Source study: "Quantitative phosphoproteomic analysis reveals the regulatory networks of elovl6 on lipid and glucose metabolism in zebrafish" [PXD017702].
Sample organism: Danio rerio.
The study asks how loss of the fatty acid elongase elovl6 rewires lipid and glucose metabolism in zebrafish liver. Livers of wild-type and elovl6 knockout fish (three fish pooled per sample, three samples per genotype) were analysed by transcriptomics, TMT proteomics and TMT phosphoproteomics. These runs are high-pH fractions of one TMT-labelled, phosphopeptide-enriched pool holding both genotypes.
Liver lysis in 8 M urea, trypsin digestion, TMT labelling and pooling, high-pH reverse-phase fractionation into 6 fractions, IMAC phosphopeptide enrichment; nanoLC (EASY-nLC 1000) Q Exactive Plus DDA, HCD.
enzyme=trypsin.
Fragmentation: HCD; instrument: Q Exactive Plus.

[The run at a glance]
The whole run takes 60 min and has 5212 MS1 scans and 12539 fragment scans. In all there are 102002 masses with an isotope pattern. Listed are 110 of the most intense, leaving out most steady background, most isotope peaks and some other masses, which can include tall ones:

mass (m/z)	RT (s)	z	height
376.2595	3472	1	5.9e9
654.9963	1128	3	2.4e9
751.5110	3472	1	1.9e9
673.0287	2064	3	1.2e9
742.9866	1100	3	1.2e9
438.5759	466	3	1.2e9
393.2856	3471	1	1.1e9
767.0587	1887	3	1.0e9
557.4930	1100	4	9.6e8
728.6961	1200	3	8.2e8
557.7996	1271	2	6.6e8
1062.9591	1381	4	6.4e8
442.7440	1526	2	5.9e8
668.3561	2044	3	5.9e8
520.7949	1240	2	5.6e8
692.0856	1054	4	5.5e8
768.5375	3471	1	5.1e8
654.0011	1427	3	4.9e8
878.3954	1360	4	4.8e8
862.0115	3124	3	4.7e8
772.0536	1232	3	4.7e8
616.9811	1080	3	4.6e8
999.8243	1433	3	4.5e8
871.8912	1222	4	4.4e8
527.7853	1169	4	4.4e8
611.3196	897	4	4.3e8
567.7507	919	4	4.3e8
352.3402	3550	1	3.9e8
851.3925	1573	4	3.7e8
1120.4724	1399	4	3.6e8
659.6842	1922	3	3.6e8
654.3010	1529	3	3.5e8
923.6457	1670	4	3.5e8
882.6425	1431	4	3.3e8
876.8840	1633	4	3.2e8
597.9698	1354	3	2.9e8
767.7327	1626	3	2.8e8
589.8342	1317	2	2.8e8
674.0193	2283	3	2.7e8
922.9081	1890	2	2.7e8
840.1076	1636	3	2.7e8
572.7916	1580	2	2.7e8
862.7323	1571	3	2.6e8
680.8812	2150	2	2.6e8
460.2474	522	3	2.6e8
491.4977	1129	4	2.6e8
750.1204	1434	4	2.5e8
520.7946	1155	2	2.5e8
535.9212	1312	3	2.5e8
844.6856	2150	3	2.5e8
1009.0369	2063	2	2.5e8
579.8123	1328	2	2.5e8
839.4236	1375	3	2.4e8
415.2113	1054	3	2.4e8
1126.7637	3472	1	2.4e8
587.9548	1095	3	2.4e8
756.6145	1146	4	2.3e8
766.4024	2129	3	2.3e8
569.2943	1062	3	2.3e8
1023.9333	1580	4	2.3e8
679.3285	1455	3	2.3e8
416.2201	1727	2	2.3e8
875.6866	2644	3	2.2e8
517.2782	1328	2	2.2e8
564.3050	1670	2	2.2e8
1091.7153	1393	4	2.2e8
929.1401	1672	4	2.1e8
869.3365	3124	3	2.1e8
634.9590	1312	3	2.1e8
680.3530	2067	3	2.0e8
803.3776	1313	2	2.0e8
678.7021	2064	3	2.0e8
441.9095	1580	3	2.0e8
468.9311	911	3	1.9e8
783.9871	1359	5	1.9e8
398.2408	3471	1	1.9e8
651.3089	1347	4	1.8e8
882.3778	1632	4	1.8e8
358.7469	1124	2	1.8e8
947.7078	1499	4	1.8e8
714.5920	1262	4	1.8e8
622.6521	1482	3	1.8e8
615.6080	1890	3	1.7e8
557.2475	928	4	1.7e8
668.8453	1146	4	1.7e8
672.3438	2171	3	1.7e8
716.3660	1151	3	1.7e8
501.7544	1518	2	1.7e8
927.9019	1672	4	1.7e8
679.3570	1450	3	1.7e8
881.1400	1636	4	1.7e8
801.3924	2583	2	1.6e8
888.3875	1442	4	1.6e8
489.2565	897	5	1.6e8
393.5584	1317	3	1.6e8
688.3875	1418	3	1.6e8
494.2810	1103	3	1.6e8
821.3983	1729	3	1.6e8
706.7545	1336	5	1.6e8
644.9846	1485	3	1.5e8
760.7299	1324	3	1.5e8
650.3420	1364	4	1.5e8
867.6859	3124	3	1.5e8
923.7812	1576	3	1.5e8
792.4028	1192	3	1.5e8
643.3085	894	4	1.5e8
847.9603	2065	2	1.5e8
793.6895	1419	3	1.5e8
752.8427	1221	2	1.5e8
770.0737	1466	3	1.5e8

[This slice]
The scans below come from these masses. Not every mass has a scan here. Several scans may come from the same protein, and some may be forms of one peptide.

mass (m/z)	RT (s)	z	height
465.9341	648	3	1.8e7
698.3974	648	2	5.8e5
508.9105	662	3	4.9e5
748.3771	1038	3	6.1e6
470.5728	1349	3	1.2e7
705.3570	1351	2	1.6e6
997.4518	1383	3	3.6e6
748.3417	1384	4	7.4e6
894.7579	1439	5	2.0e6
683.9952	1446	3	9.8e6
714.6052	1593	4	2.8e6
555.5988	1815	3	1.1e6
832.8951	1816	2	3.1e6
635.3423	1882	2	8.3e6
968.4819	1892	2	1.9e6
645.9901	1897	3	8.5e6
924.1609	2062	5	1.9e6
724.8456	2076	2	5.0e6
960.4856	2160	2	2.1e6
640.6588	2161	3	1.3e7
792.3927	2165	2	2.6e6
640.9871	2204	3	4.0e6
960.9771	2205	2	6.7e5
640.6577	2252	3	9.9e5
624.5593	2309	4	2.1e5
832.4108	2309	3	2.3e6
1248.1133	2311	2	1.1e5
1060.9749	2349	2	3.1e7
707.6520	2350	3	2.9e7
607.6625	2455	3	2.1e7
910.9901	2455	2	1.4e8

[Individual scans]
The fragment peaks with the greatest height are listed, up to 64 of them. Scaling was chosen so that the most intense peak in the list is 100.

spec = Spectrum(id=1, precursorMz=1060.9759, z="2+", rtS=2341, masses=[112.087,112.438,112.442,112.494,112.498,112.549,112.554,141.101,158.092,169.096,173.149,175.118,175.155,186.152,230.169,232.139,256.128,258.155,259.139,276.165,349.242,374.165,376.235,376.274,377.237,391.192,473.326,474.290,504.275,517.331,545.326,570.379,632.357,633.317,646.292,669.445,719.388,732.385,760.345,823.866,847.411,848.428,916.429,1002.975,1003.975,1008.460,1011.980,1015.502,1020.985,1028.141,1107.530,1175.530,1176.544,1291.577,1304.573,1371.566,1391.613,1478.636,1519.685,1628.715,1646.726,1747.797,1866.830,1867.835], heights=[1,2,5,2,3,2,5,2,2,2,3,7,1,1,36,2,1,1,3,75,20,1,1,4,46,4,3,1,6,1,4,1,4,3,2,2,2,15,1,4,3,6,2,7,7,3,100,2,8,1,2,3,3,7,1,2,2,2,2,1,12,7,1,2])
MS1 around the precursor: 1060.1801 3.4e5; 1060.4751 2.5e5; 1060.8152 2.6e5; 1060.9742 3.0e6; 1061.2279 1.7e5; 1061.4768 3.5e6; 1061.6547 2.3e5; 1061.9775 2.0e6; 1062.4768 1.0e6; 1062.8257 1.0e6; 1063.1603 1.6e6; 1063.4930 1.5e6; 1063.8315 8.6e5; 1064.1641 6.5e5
Peak assignments: 112.087 Imm-R-NH3 | 141.101 PA-CO internal | 158.092 y1-NH3 | 169.096 PA internal | 175.118 y1 | 230.169 intact tag | 256.128 PAS internal | 258.155 y2-H2O | 259.139 y2-NH3 | 276.165 y2 | 349.242 a1 | 374.165 y3-NH3 | 377.237 b1 | 391.192 y3 | 474.290 b2 | 504.275 y4 | 517.331 a3 | 545.326 b3 | 632.357 b4 | 633.317 y5 | 719.388 b5 | 732.385 y6 | 823.866 y15-H3PO4^2 | 847.411 y7 | 848.428 b6 | 916.429 y8-H3PO4 | 1008.460 b7 | 1011.980 precursor-H3PO4^2 | 1015.502 y9-H3PO4 | 1107.530 b8 | 1175.530 y10-H3PO4 | 1176.544 b9-H3PO4 | 1291.577 b10-H3PO4 | 1304.573 y11-H3PO4 | 1391.613 y12-H3PO4 | 1478.636 y13-H3PO4 | 1519.685 b12-H3PO4 | 1646.726 y15-H3PO4 | 1747.797 b14-H3PO4
Assignment: [+229.1629]-FPASSEC[+57.0215]VS[+79.9663]DVELDTR
Certainty: very strong
From: ATP-dependent RNA helicase DDX54 isoform X1 (ddx54, A0AC58JHA3)

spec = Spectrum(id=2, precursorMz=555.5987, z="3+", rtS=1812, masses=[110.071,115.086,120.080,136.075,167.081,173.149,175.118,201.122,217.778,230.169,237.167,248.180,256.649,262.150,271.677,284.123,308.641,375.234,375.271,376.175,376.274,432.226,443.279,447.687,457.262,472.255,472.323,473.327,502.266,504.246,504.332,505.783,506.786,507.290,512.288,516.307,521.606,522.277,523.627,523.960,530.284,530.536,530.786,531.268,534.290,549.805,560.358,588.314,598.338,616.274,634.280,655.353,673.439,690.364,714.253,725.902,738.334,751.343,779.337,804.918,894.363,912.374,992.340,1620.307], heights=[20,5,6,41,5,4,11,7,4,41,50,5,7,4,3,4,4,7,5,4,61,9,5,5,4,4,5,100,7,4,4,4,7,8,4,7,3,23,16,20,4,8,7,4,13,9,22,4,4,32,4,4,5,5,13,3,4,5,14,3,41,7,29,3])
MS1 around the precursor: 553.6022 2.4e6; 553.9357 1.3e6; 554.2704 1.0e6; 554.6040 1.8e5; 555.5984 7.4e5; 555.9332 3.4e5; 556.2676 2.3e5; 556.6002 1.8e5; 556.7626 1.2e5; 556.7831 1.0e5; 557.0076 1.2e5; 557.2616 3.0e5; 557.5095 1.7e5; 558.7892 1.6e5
Peak assignments: 136.075 Imm-Y | 201.122 LS internal | 230.169 intact tag | 237.167 y2^2 | 271.677 y3-H2O^2 | 376.274 y1 | 432.226 b2 | 473.327 y2 | 560.358 y3 | 616.274 b4-H3PO4 | 673.439 y4 | 714.253 b4 | 779.337 b5-H3PO4 | 894.363 b6-H3PO4 | 992.340 b6
Assignment: [+229.1629]-SDS[+79.9663]DYDLSPK[+229.1629]
Certainty: strong
From: 3',5'-cyclic-AMP phosphodiesterase 4B isoform X1 (pde4ba, A0AC58JV44)

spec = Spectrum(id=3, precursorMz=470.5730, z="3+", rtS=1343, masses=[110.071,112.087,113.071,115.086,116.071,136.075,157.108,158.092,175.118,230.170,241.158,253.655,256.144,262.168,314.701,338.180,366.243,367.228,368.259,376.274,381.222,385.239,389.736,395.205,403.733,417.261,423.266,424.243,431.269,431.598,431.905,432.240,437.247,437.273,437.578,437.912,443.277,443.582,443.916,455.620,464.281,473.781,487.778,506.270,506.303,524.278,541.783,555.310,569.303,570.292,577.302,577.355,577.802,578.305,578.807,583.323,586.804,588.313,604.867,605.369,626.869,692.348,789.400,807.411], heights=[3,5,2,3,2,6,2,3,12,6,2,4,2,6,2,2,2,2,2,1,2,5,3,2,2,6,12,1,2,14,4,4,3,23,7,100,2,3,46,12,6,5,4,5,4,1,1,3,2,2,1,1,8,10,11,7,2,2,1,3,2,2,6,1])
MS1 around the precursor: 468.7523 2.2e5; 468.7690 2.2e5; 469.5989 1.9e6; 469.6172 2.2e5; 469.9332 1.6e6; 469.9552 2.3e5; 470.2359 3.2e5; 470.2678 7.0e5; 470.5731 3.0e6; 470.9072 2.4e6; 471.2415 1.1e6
Peak assignments: 110.071 Imm-H | 112.087 Imm-R-NH3 | 136.075 Imm-Y | 157.108 y1-H2O | 158.092 y1-NH3 | 175.118 y1 | 230.170 intact tag | 253.655 b2-NH3^2 | 262.168 b2^2 | 338.180 y2 | 367.228 b1 | 395.205 y6-H3PO4^2 | 403.733 b4^2 | 437.247 y3 | 437.912 precursor-H3PO4^3 | 487.778 b6-H3PO4^2 | 506.270 y4-H3PO4 | 506.303 b2-NH3 | 692.348 y5-H3PO4 | 789.400 y6-H3PO4
Assignment: [+229.1629]-HRPWS[+79.9663]VYR
Certainty: very strong
From: Inositol polyphosphate-4-phosphatase type I A isoform X1 (inpp4aa, A0AC58GEZ8)

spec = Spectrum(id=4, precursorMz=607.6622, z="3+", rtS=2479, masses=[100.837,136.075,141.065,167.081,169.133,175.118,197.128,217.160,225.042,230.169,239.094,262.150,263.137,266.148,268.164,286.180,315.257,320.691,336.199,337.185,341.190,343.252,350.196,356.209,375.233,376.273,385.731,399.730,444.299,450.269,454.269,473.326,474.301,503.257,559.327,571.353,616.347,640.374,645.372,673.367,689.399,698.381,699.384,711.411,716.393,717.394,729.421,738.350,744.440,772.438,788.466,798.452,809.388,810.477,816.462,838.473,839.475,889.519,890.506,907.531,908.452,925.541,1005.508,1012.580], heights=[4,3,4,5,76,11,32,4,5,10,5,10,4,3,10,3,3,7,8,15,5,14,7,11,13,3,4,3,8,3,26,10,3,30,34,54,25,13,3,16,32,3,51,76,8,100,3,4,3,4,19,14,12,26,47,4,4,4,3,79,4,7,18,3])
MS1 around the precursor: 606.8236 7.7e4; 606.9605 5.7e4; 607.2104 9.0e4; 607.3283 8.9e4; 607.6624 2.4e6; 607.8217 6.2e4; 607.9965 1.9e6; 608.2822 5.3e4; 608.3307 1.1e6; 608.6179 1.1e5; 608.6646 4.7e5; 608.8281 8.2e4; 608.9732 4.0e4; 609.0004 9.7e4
Peak assignments: 169.133 VP-CO internal | 175.118 y1 | 197.128 VP internal | 230.169 intact tag | 262.150 y2 | 268.164 PVA internal | 286.180 y5^2 | 315.257 a1 | 320.691 y6-H3PO4^2 | 343.252 b1 | 356.209 y7-H3PO4^2 | 375.233 y3 | 444.299 b2 | 454.269 y9-H3PO4^2 | 474.301 y4 | 503.257 y9^2 | 559.327 b3 | 571.353 y5 | 616.347 b4 | 640.374 y6-H3PO4 | 689.399 a5 | 699.384 b5-H2O | 711.411 y7-H3PO4 | 717.394 b5 | 738.350 y6 | 788.466 a6 | 798.452 b6-H2O | 809.388 y7 | 810.477 y8-H3PO4 | 816.462 b6 | 907.531 y9-H3PO4 | 908.452 y8 | 1005.508 y9 | 1012.580 b8
Assignment: [+229.1629]-LTN[+0.9840]GTVPVAS[+79.9663]PVLSR
Certainty: strong
From: Drebrin (dbn1, A0A8M3ALR8)

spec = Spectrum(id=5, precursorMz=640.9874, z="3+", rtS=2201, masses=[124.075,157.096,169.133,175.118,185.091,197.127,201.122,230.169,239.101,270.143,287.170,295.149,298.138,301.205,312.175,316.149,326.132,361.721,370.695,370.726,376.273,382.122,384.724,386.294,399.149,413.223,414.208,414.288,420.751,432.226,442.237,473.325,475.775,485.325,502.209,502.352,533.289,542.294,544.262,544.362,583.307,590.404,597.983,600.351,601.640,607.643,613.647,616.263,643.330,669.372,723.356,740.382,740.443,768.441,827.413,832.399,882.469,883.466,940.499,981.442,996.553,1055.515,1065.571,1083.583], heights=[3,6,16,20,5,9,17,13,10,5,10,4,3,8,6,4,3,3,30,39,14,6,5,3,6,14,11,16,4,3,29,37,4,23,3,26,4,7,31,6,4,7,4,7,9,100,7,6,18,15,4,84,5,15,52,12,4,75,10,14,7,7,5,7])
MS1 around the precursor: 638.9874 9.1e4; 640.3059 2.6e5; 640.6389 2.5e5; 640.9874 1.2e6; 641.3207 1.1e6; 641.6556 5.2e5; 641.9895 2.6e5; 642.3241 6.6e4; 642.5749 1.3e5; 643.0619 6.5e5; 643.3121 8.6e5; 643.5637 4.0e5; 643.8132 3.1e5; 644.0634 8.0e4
Peak assignments: 157.096 SP-CO internal | 169.133 PV-CO internal | 175.118 y1 | 185.091 SP internal | 197.127 PV internal | 201.122 IS internal | 230.169 intact tag | 295.149 y2-NH3 | 298.138 DIS-H2O internal | 301.205 b1 | 312.175 y2 | 316.149 DIS internal | 370.695 y6^2 | 386.294 a2 | 413.223 y3 | 414.208 y7^2 | 414.288 b2 | 485.325 b3 | 544.262 y4 | 600.351 b4 | 643.330 y5 | 669.372 b5-H3PO4 | 723.356 y6-NH3 | 740.382 y6 | 768.441 b6-H3PO4 | 827.413 y7 | 883.466 b7-H3PO4 | 940.499 y8 | 981.442 b7 | 996.553 b8-H3PO4 | 1055.515 y9 | 1083.583 b9-H3PO4
Assignment: [+229.1629]-AIAN[+0.9840]S[+79.9663]VDISPVMTHR
Certainty: strong
From: Drebrin (dbn1, A0A8M3ALR8)

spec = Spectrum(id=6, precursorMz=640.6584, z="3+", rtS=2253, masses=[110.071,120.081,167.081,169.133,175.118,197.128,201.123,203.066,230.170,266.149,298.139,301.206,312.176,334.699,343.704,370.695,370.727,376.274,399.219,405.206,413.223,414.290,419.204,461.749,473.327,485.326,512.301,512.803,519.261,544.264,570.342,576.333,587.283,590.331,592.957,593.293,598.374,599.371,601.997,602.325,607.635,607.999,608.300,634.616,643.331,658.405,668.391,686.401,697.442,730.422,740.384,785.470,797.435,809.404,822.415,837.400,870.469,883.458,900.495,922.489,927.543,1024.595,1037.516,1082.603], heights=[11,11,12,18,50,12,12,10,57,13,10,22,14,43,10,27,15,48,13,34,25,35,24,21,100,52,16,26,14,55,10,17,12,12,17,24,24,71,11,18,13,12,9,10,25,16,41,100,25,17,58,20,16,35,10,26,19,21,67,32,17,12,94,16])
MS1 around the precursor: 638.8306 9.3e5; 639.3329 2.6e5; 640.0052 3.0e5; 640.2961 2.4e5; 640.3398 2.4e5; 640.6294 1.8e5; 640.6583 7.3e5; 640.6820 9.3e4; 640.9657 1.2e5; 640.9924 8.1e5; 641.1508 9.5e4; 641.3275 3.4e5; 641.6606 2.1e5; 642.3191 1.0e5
Compared with scan 5, this peptide measures about 0.99 Da lighter. Recurring here: scan 5's b3, y1, y2, y3, y4, y5, y6 and y6^2. Moved by the same mass: scan 5's b4 to 599.371.
Peak assignments: 110.071 Imm-H | 169.133 PV-CO internal | 175.118 y1 | 197.128 PV internal | 230.170 intact tag | 301.206 b1 | 312.176 y2 | 370.695 y6^2 | 405.206 y7-H3PO4^2 | 413.223 y3 | 414.290 b2 | 461.749 y8-H3PO4^2 | 485.326 b3 | 519.261 y9-H3PO4^2 | 544.264 y4 | 599.371 b4 | 607.999 precursor-H3PO4^3 | 643.331 y5 | 658.405 a5 | 668.391 b5-H2O | 686.401 b5 | 740.384 y6 | 785.470 b6 | 809.404 y7-H3PO4 | 900.495 b7 | 922.489 y8-H3PO4 | 1037.516 y9-H3PO4 | 1082.603 b9-H3PO4
Assignment: [+229.1629]-AIANSVDIS[+79.9663]PVMTHR
Certainty: very strong
From: Drebrin (dbn1, A0A8M3ALR8)

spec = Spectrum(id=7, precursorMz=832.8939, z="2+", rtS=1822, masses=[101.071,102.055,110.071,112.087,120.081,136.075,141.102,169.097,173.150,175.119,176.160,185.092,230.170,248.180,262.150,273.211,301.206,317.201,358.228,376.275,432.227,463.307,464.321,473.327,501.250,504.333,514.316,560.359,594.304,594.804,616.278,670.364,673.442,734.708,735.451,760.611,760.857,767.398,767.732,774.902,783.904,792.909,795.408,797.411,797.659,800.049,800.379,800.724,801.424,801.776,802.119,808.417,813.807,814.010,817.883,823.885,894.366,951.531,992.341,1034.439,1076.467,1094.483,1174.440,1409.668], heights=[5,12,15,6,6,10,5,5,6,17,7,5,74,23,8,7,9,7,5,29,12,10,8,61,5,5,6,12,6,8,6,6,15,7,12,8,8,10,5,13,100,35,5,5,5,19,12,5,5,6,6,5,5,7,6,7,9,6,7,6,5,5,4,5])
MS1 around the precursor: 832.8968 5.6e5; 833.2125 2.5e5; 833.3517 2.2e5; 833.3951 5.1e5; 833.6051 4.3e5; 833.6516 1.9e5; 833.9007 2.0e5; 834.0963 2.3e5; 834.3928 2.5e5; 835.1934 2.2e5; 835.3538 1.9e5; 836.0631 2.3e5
The same neutral mass as scan 2, in a different charge state and at about the same time. Recurring here: scan 2's b2, b6, y1, y2, y3 and y4.
Peak assignments: 136.075 Imm-Y | 230.170 intact tag | 317.201 b1 | 376.275 y1 | 432.227 b2 | 473.327 y2 | 501.250 b3-H3PO4 | 560.359 y3 | 616.278 b4-H3PO4 | 673.442 y4 | 783.904 precursor-H3PO4^2 | 823.885 precursor-H2O^2 | 894.366 b6-H3PO4 | 951.531 y6 | 992.341 b6 | 1094.483 b8-H3PO4 | 1174.440 b8-H2O
Assignment: [+229.1629]-SDS[+79.9663]DYDLSPK[+229.1629]
Certainty: very strong
From: 3',5'-cyclic-AMP phosphodiesterase 4B isoform X1 (pde4ba, A0AC58JV44)

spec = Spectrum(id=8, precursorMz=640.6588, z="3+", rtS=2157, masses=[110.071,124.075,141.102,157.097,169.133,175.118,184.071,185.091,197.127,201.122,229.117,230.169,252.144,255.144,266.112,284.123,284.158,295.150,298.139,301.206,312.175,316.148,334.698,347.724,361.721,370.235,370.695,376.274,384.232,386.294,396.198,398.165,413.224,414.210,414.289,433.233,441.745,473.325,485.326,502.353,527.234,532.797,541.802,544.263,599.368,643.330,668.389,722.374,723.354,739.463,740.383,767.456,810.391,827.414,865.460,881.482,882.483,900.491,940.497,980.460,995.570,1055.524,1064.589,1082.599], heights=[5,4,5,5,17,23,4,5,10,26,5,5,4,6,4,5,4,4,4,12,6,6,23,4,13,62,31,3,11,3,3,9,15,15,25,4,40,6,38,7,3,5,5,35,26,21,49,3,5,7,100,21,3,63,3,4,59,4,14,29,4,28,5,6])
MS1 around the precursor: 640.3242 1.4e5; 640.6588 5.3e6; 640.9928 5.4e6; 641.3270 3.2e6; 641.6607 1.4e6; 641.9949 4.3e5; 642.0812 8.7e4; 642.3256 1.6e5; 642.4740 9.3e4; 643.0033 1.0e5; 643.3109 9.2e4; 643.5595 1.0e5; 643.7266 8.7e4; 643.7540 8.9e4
Same precursor as scan 6, but 2 min earlier. A modification may sit on another residue here, which would move the fragments between the two sites. Shared peaks include scan 6's b4, y1, y2, y3, y4, y5, y6 and y6^2.
Peak assignments: 110.071 Imm-H | 157.097 SP-CO internal | 169.133 PV-CO internal | 175.118 y1 | 185.091 SP internal | 197.127 PV internal | 201.122 IS internal | 229.117 DI internal | 230.169 intact tag | 284.158 SPV internal | 295.150 y2-NH3 | 298.139 DIS-H2O internal | 301.206 b1 | 312.175 y2 | 316.148 DIS internal | 370.695 y6^2 | 386.294 a2 | 396.198 y3-NH3 | 413.224 y3 | 414.210 y7^2 | 414.289 b2 | 485.326 b3 | 527.234 y4-NH3 | 544.263 y4 | 599.368 b4 | 643.330 y5 | 668.389 b5-H3PO4 | 722.374 y6-H2O | 723.354 y6-NH3 | 740.383 y6 | 767.456 b6-H3PO4 | 827.414 y7 | 882.483 b7-H3PO4 | 940.497 y8 | 980.460 b7 | 995.570 b8-H3PO4 | 1055.524 y9 | 1082.599 b9-H3PO4
Assignment: [+229.1629]-AIANS[+79.9663]VDISPVMTHR
Certainty: very strong
From: Drebrin (dbn1, A0A8M3ALR8)

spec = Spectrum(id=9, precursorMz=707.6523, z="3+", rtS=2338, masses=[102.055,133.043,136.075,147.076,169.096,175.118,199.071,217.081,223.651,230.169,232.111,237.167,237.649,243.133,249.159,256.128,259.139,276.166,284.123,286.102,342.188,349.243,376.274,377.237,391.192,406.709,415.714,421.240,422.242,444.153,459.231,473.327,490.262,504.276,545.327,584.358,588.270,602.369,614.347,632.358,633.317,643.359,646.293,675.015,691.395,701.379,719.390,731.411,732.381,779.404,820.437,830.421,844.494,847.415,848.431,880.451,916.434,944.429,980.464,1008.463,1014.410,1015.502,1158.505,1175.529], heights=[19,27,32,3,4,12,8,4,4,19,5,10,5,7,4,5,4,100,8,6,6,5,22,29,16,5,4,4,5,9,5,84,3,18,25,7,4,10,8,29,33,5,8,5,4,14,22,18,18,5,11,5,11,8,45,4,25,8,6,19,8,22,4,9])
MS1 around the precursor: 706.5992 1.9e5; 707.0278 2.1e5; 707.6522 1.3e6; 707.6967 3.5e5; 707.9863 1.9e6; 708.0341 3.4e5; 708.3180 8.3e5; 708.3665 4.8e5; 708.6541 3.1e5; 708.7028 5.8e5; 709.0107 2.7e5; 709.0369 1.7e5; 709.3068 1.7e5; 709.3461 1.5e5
Same neutral mass as scan 1, at another charge and at about the same time. The peaks in common include that scan's b7, y1, y2, y3, y4, y5, y6 and y7.
Peak assignments: 102.055 Imm-E | 133.043 Imm-C(cam) | 169.096 PA internal | 175.118 y1 | 199.071 SE-H2O internal | 217.081 SE internal | 230.169 intact tag | 243.133 EL internal | 256.128 PAS internal | 259.139 y2-NH3 | 276.166 y2 | 349.243 a1 | 377.237 b1 | 391.192 y3 | 504.276 y4 | 545.327 b3 | 588.270 y10-H3PO4^2 | 614.347 b4-H2O | 632.358 b4 | 633.317 y5 | 691.395 a5 | 701.379 b5-H2O | 719.390 b5 | 732.381 y6 | 820.437 a6 | 830.421 b6-H2O | 847.415 y7 | 848.431 b6 | 916.434 y8-H3PO4 | 980.464 a7 | 1008.463 b7 | 1014.410 y8 | 1015.502 y9-H3PO4 | 1175.529 y10-H3PO4
Assignment: [+229.1629]-FPASSEC[+57.0215]VS[+79.9663]DVELDTR
Certainty: very strong
From: ATP-dependent RNA helicase DDX54 isoform X1 (ddx54, A0AC58JHA3)

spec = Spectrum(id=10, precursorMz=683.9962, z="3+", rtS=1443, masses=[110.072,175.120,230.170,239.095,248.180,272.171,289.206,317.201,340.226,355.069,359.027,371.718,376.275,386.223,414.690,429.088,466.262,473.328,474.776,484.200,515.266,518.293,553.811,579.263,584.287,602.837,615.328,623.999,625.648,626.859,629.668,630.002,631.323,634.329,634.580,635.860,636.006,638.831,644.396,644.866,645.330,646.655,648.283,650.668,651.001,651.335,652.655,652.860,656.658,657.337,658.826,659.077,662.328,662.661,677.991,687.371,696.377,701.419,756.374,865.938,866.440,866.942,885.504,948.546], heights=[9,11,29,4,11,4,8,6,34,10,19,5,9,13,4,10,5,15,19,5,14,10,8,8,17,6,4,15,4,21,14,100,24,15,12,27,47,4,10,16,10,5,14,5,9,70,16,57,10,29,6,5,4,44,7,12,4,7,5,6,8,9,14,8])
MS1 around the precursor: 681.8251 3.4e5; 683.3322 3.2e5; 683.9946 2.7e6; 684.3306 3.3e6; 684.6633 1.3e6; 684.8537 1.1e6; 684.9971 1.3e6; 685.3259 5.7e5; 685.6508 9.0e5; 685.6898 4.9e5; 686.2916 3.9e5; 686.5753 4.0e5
Peak assignments: 175.120 y1 | 230.170 intact tag | 289.206 a1 | 317.201 b1 | 340.226 y3^2 | 466.262 y6-NH3^2 | 474.776 y6^2 | 515.266 b3-CH4SO | 518.293 y7^2 | 553.811 y8^2 | 579.263 b3 | 648.283 b4-H3PO4 | 651.335 precursor-H3PO4^3 | 652.860 y10^2 | 662.661 precursor-CH4SO^3 | 677.991 precursor-H2O^3 | 687.371 y11-H3PO4^2 | 948.546 y6
Assignment: [+229.1629]-SM[+15.9949]DS[+79.9663]PTASPGDFK[+229.1629]R
Certainty: very strong
From: Rho GTPase-activating protein 29 (arhgap29, Q6PCS4)

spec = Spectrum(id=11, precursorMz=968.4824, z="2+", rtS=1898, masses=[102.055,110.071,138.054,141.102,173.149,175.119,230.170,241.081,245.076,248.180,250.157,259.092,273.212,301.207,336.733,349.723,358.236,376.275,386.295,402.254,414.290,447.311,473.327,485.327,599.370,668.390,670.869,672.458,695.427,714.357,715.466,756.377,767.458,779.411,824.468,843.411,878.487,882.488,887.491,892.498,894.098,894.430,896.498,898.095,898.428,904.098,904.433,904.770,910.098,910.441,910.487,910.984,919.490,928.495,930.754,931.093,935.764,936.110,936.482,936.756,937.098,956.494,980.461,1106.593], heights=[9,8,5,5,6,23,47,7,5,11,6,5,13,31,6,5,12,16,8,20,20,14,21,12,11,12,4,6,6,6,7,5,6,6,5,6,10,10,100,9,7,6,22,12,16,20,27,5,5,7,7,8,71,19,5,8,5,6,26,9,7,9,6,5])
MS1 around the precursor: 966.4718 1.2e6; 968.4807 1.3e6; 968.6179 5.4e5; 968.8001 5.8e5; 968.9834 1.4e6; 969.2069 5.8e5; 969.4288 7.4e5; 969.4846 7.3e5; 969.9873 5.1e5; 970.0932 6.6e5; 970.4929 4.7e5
Relative to scan 8, the neutral mass is about 16.00 Da heavier. Recurring here: that scan's b1, b2, b3, b4, b7 and y1. Moved by the same mass: that scan's y6 to 756.377, y7 to 843.411, y8 to 956.494.
Peak assignments: 110.071 Imm-H | 175.119 y1 | 230.170 intact tag | 273.212 a1 | 301.207 b1 | 386.295 a2 | 414.290 b2 | 485.327 b3 | 599.370 b4 | 668.390 b5-H3PO4 | 756.377 y6 | 767.458 b6-H3PO4 | 779.411 y7-CH4SO | 843.411 y7 | 882.488 b7-H3PO4 | 892.498 y8-CH4SO | 919.490 precursor-H3PO4^2 | 936.482 precursor-CH4SO^2 | 956.494 y8 | 980.461 b7 | 1106.593 y10-CH4SO
Assignment: [+229.1629]-AIANS[+79.9663]VDISPVM[+15.9949]THR
Certainty: very strong
From: Drebrin (dbn1, A0A8M3ALR8)

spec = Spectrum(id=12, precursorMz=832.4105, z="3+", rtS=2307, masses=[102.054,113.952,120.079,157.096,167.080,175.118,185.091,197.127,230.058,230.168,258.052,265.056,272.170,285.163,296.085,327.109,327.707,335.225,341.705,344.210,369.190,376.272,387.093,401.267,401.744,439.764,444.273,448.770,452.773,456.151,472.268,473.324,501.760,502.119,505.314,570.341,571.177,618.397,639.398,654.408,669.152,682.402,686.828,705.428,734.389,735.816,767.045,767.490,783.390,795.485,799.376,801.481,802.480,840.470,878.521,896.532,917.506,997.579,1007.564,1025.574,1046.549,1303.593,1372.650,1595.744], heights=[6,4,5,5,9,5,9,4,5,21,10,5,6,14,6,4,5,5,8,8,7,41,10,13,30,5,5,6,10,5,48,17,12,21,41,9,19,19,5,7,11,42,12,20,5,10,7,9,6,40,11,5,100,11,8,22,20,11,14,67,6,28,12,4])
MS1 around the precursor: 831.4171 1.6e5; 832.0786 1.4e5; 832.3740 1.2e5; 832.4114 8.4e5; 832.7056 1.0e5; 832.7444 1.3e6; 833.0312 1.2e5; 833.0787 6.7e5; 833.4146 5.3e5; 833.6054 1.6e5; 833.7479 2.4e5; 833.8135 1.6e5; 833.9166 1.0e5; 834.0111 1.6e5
Peak assignments: 102.054 Imm-E | 157.096 PS-CO internal | 167.080 PS-H2O internal | 185.091 PS internal | 230.168 intact tag | 265.056 PS[+79.9663] internal | 344.210 b1 | 376.272 y1 | 401.744 y5^2 | 444.273 a2 | 472.268 b2 | 505.314 y2 | 618.397 y3 | 654.408 a4 | 669.152 PS[+79.9663]C[+57.0215]ED internal | 682.402 b4 | 686.828 y10-H3PO4^2 | 705.428 y4 | 735.816 y10^2 | 767.490 a5 | 795.485 b5 | 802.480 y5 | 878.521 b6-H2O | 896.532 b6 | 917.506 y6 | 997.579 a7 | 1007.564 b7-H2O | 1025.574 b7 | 1046.549 y7 | 1372.650 y10-H3PO4 | 1595.744 b12-H3PO4
Assignment: [+229.1629]-NQPLITEPS[+79.9663]C[+57.0215]EDPSLEK[+229.1629]
Certainty: very strong
From: Drebrin (dbn1, A0A8M3ALR8)

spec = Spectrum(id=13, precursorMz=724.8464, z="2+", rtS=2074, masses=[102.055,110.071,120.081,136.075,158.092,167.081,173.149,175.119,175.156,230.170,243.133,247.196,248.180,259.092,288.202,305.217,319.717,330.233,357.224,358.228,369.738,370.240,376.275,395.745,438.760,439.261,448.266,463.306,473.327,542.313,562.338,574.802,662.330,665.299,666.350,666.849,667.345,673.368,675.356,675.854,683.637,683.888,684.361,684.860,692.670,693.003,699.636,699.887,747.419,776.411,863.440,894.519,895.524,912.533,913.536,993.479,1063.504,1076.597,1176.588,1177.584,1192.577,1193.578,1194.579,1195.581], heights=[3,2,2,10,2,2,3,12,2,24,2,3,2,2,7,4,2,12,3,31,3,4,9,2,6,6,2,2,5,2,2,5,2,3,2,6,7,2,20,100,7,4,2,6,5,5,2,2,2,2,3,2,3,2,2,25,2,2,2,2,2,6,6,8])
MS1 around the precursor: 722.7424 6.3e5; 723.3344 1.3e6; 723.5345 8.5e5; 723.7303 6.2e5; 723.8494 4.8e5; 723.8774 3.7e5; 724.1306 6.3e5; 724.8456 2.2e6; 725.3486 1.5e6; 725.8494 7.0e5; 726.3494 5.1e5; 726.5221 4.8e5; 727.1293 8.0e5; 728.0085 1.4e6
Peak assignments: 120.081 Imm-F | 158.092 y1-NH3 | 175.119 y1 | 230.170 intact tag | 288.202 y2 | 330.233 a1 | 357.224 y3-H3PO4 | 358.228 b1 | 542.313 b3 | 662.330 y6-H3PO4 | 675.854 precursor-H3PO4^2 | 776.411 b5 | 863.440 b6 | 993.479 y9-H3PO4 | 1063.504 b8-H3PO4 | 1176.588 b9-H3PO4 | 1177.584 b9-H3PO4 13C
Assignment: [+229.1629]-QPSFSSMS[+79.9663]LR
Certainty: strong
From: Si:ch211-243g18.2 (si:ch211-243g18.2, F6P9S6)

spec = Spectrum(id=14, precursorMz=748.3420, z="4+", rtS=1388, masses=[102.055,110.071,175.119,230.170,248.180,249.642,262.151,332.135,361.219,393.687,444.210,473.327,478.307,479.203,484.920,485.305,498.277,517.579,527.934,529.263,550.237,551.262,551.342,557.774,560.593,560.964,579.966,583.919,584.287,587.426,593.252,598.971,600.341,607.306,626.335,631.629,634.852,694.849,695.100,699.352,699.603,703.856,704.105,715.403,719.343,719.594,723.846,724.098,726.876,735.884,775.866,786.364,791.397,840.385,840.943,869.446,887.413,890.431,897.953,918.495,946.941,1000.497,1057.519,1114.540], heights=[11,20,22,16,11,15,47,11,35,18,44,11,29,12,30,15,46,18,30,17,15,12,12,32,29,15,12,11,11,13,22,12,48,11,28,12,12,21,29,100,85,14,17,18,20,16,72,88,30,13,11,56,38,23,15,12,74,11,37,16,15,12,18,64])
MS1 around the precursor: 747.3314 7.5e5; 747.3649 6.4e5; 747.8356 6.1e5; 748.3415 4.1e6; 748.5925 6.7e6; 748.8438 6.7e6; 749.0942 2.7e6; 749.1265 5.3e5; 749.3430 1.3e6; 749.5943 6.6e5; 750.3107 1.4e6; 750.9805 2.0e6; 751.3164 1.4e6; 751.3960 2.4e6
Peak assignments: 102.055 Imm-E | 110.071 Imm-H | 175.119 y1 | 230.170 intact tag | 249.642 y4^2 | 262.151 y2 | 361.219 y3 | 393.687 y6^2 | 444.210 y7^2 | 478.307 b4^2 | 498.277 y4 | 529.263 y9^2 | 550.237 b9^3 | 557.774 y10^2 | 587.426 b1 | 593.252 b10^3 | 600.341 b6^2 | 607.306 y11^2 | 626.335 y5 | 634.852 b7-H3PO4^2 | 723.846 precursor-H3PO4^4 | 724.098 precursor-H3PO4^4 13C | 775.866 b9-H3PO4^2 | 786.364 y6 | 840.385 b10-H3PO4^2 | 887.413 y7 | 946.941 b13-H3PO4^2 | 1000.497 y8 | 1057.519 y9 | 1114.540 y10
Assignment: [+229.1629]-K[+229.1629]PRDEDS[+79.9663]S[+79.9663]DEVGGLTC[+57.0215]QHVSR
Certainty: very strong
From: Ubiquitin carboxyl-terminal hydrolase 45 (usp45, E9QG68)

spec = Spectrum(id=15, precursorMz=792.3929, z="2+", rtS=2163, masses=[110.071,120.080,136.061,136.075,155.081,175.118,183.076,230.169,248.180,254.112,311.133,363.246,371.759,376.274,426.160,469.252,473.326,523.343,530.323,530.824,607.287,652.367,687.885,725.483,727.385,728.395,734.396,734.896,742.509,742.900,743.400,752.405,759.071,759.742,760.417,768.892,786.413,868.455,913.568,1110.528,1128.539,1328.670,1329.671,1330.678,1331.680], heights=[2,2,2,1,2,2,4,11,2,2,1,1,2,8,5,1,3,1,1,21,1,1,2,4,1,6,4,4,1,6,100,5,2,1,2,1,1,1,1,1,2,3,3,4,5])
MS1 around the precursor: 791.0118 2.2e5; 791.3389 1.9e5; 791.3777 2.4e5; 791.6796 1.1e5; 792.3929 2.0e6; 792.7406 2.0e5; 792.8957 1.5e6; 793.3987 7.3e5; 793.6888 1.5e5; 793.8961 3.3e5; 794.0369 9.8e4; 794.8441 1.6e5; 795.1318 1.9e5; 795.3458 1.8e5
Peak assignments: 120.080 Imm-F | 183.076 b2-H3PO4 | 230.169 intact tag | 254.112 b3-H3PO4 | 311.133 b4-H3PO4 | 376.274 y1 | 426.160 b5-H3PO4 | 530.824 y7^2 | 652.367 y10^2 | 687.885 y11^2 | 725.483 y4-NH3 | 742.509 y4 | 743.400 precursor-H3PO4^2 | 913.568 y6 | 1110.528 b11-H3PO4
Assignment: [+42.0106]-S[+79.9663]AAGDFGNPLRK[+229.1629]
Certainty: very strong
From: RAB6A, member RAS oncogene family (rab6a, A9ULS4)

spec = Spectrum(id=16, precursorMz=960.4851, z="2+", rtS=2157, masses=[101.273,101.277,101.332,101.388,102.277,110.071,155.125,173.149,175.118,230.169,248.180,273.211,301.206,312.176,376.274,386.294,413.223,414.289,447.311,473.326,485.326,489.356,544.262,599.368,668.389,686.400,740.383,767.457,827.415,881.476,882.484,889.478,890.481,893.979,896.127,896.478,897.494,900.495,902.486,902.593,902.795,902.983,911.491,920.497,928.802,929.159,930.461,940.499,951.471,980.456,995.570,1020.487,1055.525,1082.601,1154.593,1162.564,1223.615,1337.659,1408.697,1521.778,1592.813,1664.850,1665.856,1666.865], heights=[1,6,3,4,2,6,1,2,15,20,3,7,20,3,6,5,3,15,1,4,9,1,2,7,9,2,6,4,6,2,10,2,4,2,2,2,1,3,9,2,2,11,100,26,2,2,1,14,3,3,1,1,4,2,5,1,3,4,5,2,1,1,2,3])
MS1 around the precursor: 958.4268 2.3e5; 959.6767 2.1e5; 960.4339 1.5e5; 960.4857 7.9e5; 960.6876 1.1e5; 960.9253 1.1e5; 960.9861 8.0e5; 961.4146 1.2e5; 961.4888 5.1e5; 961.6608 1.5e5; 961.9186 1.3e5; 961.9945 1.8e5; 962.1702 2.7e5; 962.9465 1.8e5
The same neutral mass as scan 8, in a different charge state and at about the same time. The peaks in common include that scan's y1, y2, y3, y4, y6, y7, y8 and y9.
Peak assignments: 110.071 Imm-H | 175.118 y1 | 230.169 intact tag | 273.211 a1 | 301.206 b1 | 312.176 y2 | 386.294 a2 | 413.223 y3 | 414.289 b2 | 485.326 b3 | 544.262 y4 | 599.368 b4 | 668.389 b5-H3PO4 | 740.383 y6 | 767.457 b6-H3PO4 | 827.415 y7 | 882.484 b7-H3PO4 | 911.491 precursor-H3PO4^2 | 940.499 y8 | 951.471 precursor-H2O^2 | 980.456 b7 | 995.570 b8-H3PO4 | 1055.525 y9 | 1082.601 b9-H3PO4 | 1154.593 y10 | 1162.564 b9-H2O | 1223.615 y11-H3PO4 | 1337.659 y12-H3PO4 | 1408.697 y13-H3PO4 | 1521.778 y14-H3PO4
Assignment: [+229.1629]-AIANS[+79.9663]VDISPVMTHR
Certainty: very strong
From: Drebrin (dbn1, A0A8M3ALR8)

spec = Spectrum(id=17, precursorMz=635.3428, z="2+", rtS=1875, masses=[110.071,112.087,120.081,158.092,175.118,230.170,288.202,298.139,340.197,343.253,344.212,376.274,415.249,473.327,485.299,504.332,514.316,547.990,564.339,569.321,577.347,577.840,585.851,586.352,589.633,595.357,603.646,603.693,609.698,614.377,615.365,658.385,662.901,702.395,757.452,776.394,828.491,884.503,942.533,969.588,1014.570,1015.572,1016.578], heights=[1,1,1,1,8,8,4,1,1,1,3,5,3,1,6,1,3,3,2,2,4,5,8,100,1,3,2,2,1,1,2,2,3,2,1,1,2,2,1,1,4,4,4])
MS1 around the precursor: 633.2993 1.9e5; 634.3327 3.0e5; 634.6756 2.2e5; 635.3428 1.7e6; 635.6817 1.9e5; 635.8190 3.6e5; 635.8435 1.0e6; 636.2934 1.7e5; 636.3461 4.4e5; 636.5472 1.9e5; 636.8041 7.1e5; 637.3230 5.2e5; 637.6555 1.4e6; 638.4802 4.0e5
Peak assignments: 112.087 Imm-R-NH3 | 158.092 y1-NH3 | 175.118 y1 | 230.170 intact tag | 288.202 y2 | 344.212 b1 | 415.249 b2 | 514.316 b3 | 586.352 precursor-H3PO4^2 | 615.365 b4 | 658.385 y6-H3PO4 | 702.395 b5 | 757.452 y7-H3PO4 | 828.491 y8-H3PO4 | 884.503 b7-H3PO4
Assignment: [+229.1629]-NAVTSLS[+79.9663]IR
Certainty: strong
From: Hyccin (hycc1, Q6P121)

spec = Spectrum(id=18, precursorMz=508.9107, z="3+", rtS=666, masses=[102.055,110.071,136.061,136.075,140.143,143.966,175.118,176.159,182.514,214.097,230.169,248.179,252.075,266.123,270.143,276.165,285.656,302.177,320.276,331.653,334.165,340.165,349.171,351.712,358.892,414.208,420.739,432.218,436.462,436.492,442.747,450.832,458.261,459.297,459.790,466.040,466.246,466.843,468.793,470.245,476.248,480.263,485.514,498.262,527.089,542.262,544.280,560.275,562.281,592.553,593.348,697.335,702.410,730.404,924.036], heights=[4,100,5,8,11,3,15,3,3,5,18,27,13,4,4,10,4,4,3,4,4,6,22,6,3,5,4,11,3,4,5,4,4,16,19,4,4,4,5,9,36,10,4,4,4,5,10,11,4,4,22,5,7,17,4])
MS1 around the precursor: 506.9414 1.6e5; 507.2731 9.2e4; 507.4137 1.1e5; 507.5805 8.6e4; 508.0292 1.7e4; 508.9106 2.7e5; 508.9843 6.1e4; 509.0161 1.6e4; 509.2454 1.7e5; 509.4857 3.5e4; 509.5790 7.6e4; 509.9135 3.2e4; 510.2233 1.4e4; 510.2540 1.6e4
Peak assignments: 110.071 Imm-H | 136.075 Imm-Y | 175.118 y1 | 230.169 intact tag | 266.123 HQ internal | 276.165 y2 | 349.171 y6-H3PO4^2 | 432.218 y4-H3PO4 | 476.248 precursor-H3PO4^3 | 480.263 b2 | 498.262 b6^2 | 560.275 y5-H3PO4 | 593.348 b3 | 697.335 y6-H3PO4 | 702.410 a4 | 730.404 b4
Assignment: [+229.1629]-SYLHHQSS[+79.9663]TR
Certainty: weak
Other contenders: [+229.1629]-SYLHHQS[+79.9663]STR [very weak]
Positional isomers that this scan does not fully resolve.
From: Neogenin (neo1a, A0A8M3AUL1)

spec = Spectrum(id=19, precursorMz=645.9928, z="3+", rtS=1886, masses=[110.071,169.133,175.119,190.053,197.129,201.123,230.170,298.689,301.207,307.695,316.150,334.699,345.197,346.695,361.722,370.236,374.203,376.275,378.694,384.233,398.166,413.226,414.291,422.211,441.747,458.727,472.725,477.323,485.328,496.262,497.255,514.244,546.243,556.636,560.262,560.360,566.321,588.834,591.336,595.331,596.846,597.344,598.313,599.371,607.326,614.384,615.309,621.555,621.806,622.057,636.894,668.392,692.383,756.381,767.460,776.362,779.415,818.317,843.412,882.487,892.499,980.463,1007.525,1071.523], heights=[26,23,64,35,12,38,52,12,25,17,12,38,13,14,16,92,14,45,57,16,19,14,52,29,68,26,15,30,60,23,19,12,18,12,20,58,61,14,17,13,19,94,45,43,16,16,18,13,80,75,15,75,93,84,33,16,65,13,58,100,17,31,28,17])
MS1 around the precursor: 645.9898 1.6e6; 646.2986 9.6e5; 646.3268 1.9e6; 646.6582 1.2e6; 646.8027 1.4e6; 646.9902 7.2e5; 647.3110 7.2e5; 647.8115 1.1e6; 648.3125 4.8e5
The same neutral mass as scan 11, at another charge and at about the same time. Recurring here: scan 11's b1, b2, b3, b4, b7, y1, y6 and y7.
Peak assignments: 110.071 Imm-H | 175.119 y1 | 230.170 intact tag | 301.207 b1 | 316.150 DIS internal | 346.695 y6-CH4SO^2 | 378.694 y6^2 | 413.226 y3 | 414.291 b2 | 422.211 y7^2 | 485.328 b3 | 496.262 y4-CH4SO | 560.262 y4 | 595.331 y5-CH4SO | 599.371 b4 | 668.392 b5-H3PO4 | 692.383 y6-CH4SO | 756.381 y6 | 767.460 b6-H3PO4 | 779.415 y7-CH4SO | 843.412 y7 | 882.487 b7-H3PO4 | 892.499 y8-CH4SO | 980.463 b7 | 1007.525 y9-CH4SO | 1071.523 y9
Assignment: [+229.1629]-AIANS[+79.9663]VDISPVM[+15.9949]THR
Certainty: very strong
From: Drebrin (dbn1, A0A8M3ALR8)

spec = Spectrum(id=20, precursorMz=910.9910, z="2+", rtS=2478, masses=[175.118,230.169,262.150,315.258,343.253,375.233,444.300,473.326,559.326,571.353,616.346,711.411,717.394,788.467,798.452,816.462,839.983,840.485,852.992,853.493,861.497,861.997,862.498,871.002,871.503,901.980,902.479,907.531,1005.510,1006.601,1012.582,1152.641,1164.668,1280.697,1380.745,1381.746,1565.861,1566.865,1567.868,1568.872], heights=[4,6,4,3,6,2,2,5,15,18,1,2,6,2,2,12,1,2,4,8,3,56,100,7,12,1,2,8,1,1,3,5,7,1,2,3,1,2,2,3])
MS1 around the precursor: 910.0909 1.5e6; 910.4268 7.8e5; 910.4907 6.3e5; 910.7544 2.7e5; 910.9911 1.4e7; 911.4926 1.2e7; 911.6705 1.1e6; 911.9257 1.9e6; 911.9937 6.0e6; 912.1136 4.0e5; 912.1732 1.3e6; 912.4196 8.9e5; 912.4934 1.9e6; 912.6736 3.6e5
Same neutral mass as scan 4, at another charge and at about the same time. The peaks in common include that scan's b5, b6, b8, y1, y2, y3, y5 and y9.
Peak assignments: 175.118 y1 | 230.169 intact tag | 262.150 y2 | 315.258 a1 | 343.253 b1 | 375.233 y3 | 444.300 b2 | 559.326 b3 | 571.353 y5 | 616.346 b4 | 711.411 y7-H3PO4 | 717.394 b5 | 788.467 a6 | 798.452 b6-H2O | 816.462 b6 | 861.997 precursor-H3PO4^2 | 862.498 precursor-H3PO4^2 13C | 901.980 precursor-H2O^2 | 902.479 precursor-NH3^2 | 907.531 y9-H3PO4 | 1005.510 y9 | 1006.601 y10-H3PO4 | 1012.582 b8 | 1152.641 b10-H3PO4 | 1164.668 y12-H3PO4 | 1380.745 y14-H3PO4 | 1381.746 y14-H3PO4 13C
Assignment: [+229.1629]-LTN[+0.9840]GTVPVAS[+79.9663]PVLSR
Certainty: strong
From: Drebrin (dbn1, A0A8M3ALR8)

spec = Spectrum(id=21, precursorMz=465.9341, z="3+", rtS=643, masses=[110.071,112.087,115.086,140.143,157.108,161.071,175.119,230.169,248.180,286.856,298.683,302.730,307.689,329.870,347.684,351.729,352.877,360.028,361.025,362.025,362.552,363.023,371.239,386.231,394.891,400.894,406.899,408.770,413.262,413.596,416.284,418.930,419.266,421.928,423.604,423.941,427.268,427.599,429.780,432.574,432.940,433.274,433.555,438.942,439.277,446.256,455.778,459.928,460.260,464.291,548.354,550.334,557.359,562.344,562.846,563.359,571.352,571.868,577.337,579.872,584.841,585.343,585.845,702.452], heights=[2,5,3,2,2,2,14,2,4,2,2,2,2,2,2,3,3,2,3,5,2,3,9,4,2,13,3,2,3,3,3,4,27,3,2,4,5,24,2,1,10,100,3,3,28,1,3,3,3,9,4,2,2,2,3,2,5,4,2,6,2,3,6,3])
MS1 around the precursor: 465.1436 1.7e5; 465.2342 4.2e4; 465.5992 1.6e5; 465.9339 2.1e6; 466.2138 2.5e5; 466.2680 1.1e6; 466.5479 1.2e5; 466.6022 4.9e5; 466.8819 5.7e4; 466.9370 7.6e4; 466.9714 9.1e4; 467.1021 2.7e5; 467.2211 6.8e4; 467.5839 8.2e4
Peak assignments: 112.087 Imm-R-NH3 | 157.108 y1-H2O | 175.119 y1 | 230.169 intact tag | 298.683 y5-H3PO4^2 | 351.729 b2^2 | 371.239 y3 | 429.780 b3^2 | 433.274 precursor-H3PO4^3 | 459.928 precursor-H2O^3 | 460.260 precursor-NH3^3 | 464.291 b4-H3PO4^2 | 702.452 b2
Assignment: [+229.1629]-K[+229.1629]DRS[+79.9663]PVR
Certainty: strong
From: RNA-binding motif protein 39a (rbm39a, Q803H1)

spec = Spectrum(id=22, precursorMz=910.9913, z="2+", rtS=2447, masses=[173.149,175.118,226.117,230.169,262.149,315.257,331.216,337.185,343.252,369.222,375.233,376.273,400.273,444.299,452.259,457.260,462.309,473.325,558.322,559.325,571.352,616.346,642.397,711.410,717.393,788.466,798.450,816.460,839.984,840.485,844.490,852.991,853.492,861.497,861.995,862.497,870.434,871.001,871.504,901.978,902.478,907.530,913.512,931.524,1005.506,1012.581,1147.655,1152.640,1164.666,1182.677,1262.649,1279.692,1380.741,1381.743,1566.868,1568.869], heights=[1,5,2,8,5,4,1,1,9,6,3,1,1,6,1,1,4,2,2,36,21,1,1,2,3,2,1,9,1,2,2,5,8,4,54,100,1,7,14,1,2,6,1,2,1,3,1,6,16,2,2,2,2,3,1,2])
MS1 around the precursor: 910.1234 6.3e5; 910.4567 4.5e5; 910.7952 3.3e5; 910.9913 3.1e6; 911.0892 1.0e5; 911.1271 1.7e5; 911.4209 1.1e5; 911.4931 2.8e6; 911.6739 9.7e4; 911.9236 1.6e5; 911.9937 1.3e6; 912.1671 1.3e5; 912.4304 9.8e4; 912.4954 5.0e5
The same precursor as scan 20. Shared peaks include scan 20's b5, b6, b8, y1, y2, y3, y5 and y9.
Peak assignments: 175.118 y1 | 230.169 intact tag | 262.149 y2 | 315.257 a1 | 343.252 b1 | 375.233 y3 | 444.299 b2 | 559.325 b3 | 571.352 y5 | 616.346 b4 | 711.410 y7-H3PO4 | 717.393 b5 | 788.466 a6 | 798.450 b6-H2O | 816.460 b6 | 861.995 precursor-H3PO4^2 | 862.497 precursor-H3PO4^2 13C | 901.978 precursor-H2O^2 | 902.478 precursor-NH3^2 | 907.530 y9-H3PO4 | 913.512 b7 | 1005.506 y9 | 1012.581 b8 | 1152.640 b10-H3PO4 | 1164.666 y12-H3PO4 | 1262.649 y12 | 1279.692 y13-H3PO4 | 1380.741 y14-H3PO4 | 1381.743 y14-H3PO4 13C
Assignment: [+229.1629]-LTN[+0.9840]GTVPVAS[+79.9663]PVLSR
Certainty: strong
From: Drebrin (dbn1, A0A8M3ALR8)

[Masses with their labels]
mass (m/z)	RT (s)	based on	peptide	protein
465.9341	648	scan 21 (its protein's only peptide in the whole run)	[+229.1629]-K[+229.1629]DRS[+79.9663]PVR	rbm39a (rests on one peptide)
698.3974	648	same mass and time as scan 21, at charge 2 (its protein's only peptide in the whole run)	[+229.1629]-K[+229.1629]DRS[+79.9663]PVR	rbm39a (rests on one peptide)
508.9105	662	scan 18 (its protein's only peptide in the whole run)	[+229.1629]-SYLHHQSS[+79.9663]TR (site uncertain)	neo1a (rests on one peptide)
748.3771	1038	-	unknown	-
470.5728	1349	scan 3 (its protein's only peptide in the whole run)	[+229.1629]-HRPWS[+79.9663]VYR	inpp4aa (rests on one peptide)
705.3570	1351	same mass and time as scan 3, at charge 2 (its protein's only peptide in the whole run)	[+229.1629]-HRPWS[+79.9663]VYR	inpp4aa (rests on one peptide)
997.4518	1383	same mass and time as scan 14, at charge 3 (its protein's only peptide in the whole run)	[+229.1629]-K[+229.1629]PRDEDS[+79.9663]S[+79.9663]DEVGGLTC[+57.0215]QHVSR	usp45 (rests on one peptide)
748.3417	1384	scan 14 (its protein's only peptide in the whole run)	[+229.1629]-K[+229.1629]PRDEDS[+79.9663]S[+79.9663]DEVGGLTC[+57.0215]QHVSR	usp45 (rests on one peptide)
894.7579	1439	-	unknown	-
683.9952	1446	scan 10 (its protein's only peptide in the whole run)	[+229.1629]-SM[+15.9949]DS[+79.9663]PTASPGDFK[+229.1629]R	arhgap29 (rests on one peptide)
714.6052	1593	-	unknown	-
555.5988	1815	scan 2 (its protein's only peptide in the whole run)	[+229.1629]-SDS[+79.9663]DYDLSPK[+229.1629]	pde4ba (rests on one peptide)
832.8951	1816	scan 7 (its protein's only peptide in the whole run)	[+229.1629]-SDS[+79.9663]DYDLSPK[+229.1629]	pde4ba (rests on one peptide)
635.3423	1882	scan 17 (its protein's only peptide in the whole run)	[+229.1629]-NAVTSLS[+79.9663]IR	hycc1 (rests on one peptide)
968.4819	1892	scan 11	[+229.1629]-AIANS[+79.9663]VDISPVM[+15.9949]THR	dbn1
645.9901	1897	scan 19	[+229.1629]-AIANS[+79.9663]VDISPVM[+15.9949]THR	dbn1
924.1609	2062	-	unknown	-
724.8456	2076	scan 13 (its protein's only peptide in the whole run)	[+229.1629]-QPSFSSMS[+79.9663]LR	si:ch211-243g18.2 (rests on one peptide)
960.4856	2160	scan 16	[+229.1629]-AIANS[+79.9663]VDISPVMTHR	dbn1
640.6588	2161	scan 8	[+229.1629]-AIANS[+79.9663]VDISPVMTHR	dbn1
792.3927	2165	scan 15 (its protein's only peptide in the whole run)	[+42.0106]-S[+79.9663]AAGDFGNPLRK[+229.1629]	rab6a (rests on one peptide)
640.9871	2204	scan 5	[+229.1629]-AIAN[+0.9840]S[+79.9663]VDISPVMTHR	dbn1
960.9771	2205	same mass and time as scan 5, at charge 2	[+229.1629]-AIAN[+0.9840]S[+79.9663]VDISPVMTHR	dbn1
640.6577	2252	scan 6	[+229.1629]-AIANSVDIS[+79.9663]PVMTHR	dbn1
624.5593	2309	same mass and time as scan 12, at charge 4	[+229.1629]-NQPLITEPS[+79.9663]C[+57.0215]EDPSLEK[+229.1629]	dbn1
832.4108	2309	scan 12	[+229.1629]-NQPLITEPS[+79.9663]C[+57.0215]EDPSLEK[+229.1629]	dbn1
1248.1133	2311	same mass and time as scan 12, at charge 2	[+229.1629]-NQPLITEPS[+79.9663]C[+57.0215]EDPSLEK[+229.1629]	dbn1
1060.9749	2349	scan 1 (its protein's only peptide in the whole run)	[+229.1629]-FPASSEC[+57.0215]VS[+79.9663]DVELDTR	ddx54 (rests on one peptide)
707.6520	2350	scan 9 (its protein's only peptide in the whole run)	[+229.1629]-FPASSEC[+57.0215]VS[+79.9663]DVELDTR	ddx54 (rests on one peptide)
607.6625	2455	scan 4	[+229.1629]-LTN[+0.9840]GTVPVAS[+79.9663]PVLSR	dbn1
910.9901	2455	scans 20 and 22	[+229.1629]-LTN[+0.9840]GTVPVAS[+79.9663]PVLSR	dbn1

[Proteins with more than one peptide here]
- Scans 4, 5, 6, 8, 11, 12, 16, 19, 20 and 22: 3 peptides of Drebrin (dbn1, A0A8M3ALR8). These scans cover residues 137-151, 255-271 and 300-314 of its 588 residues.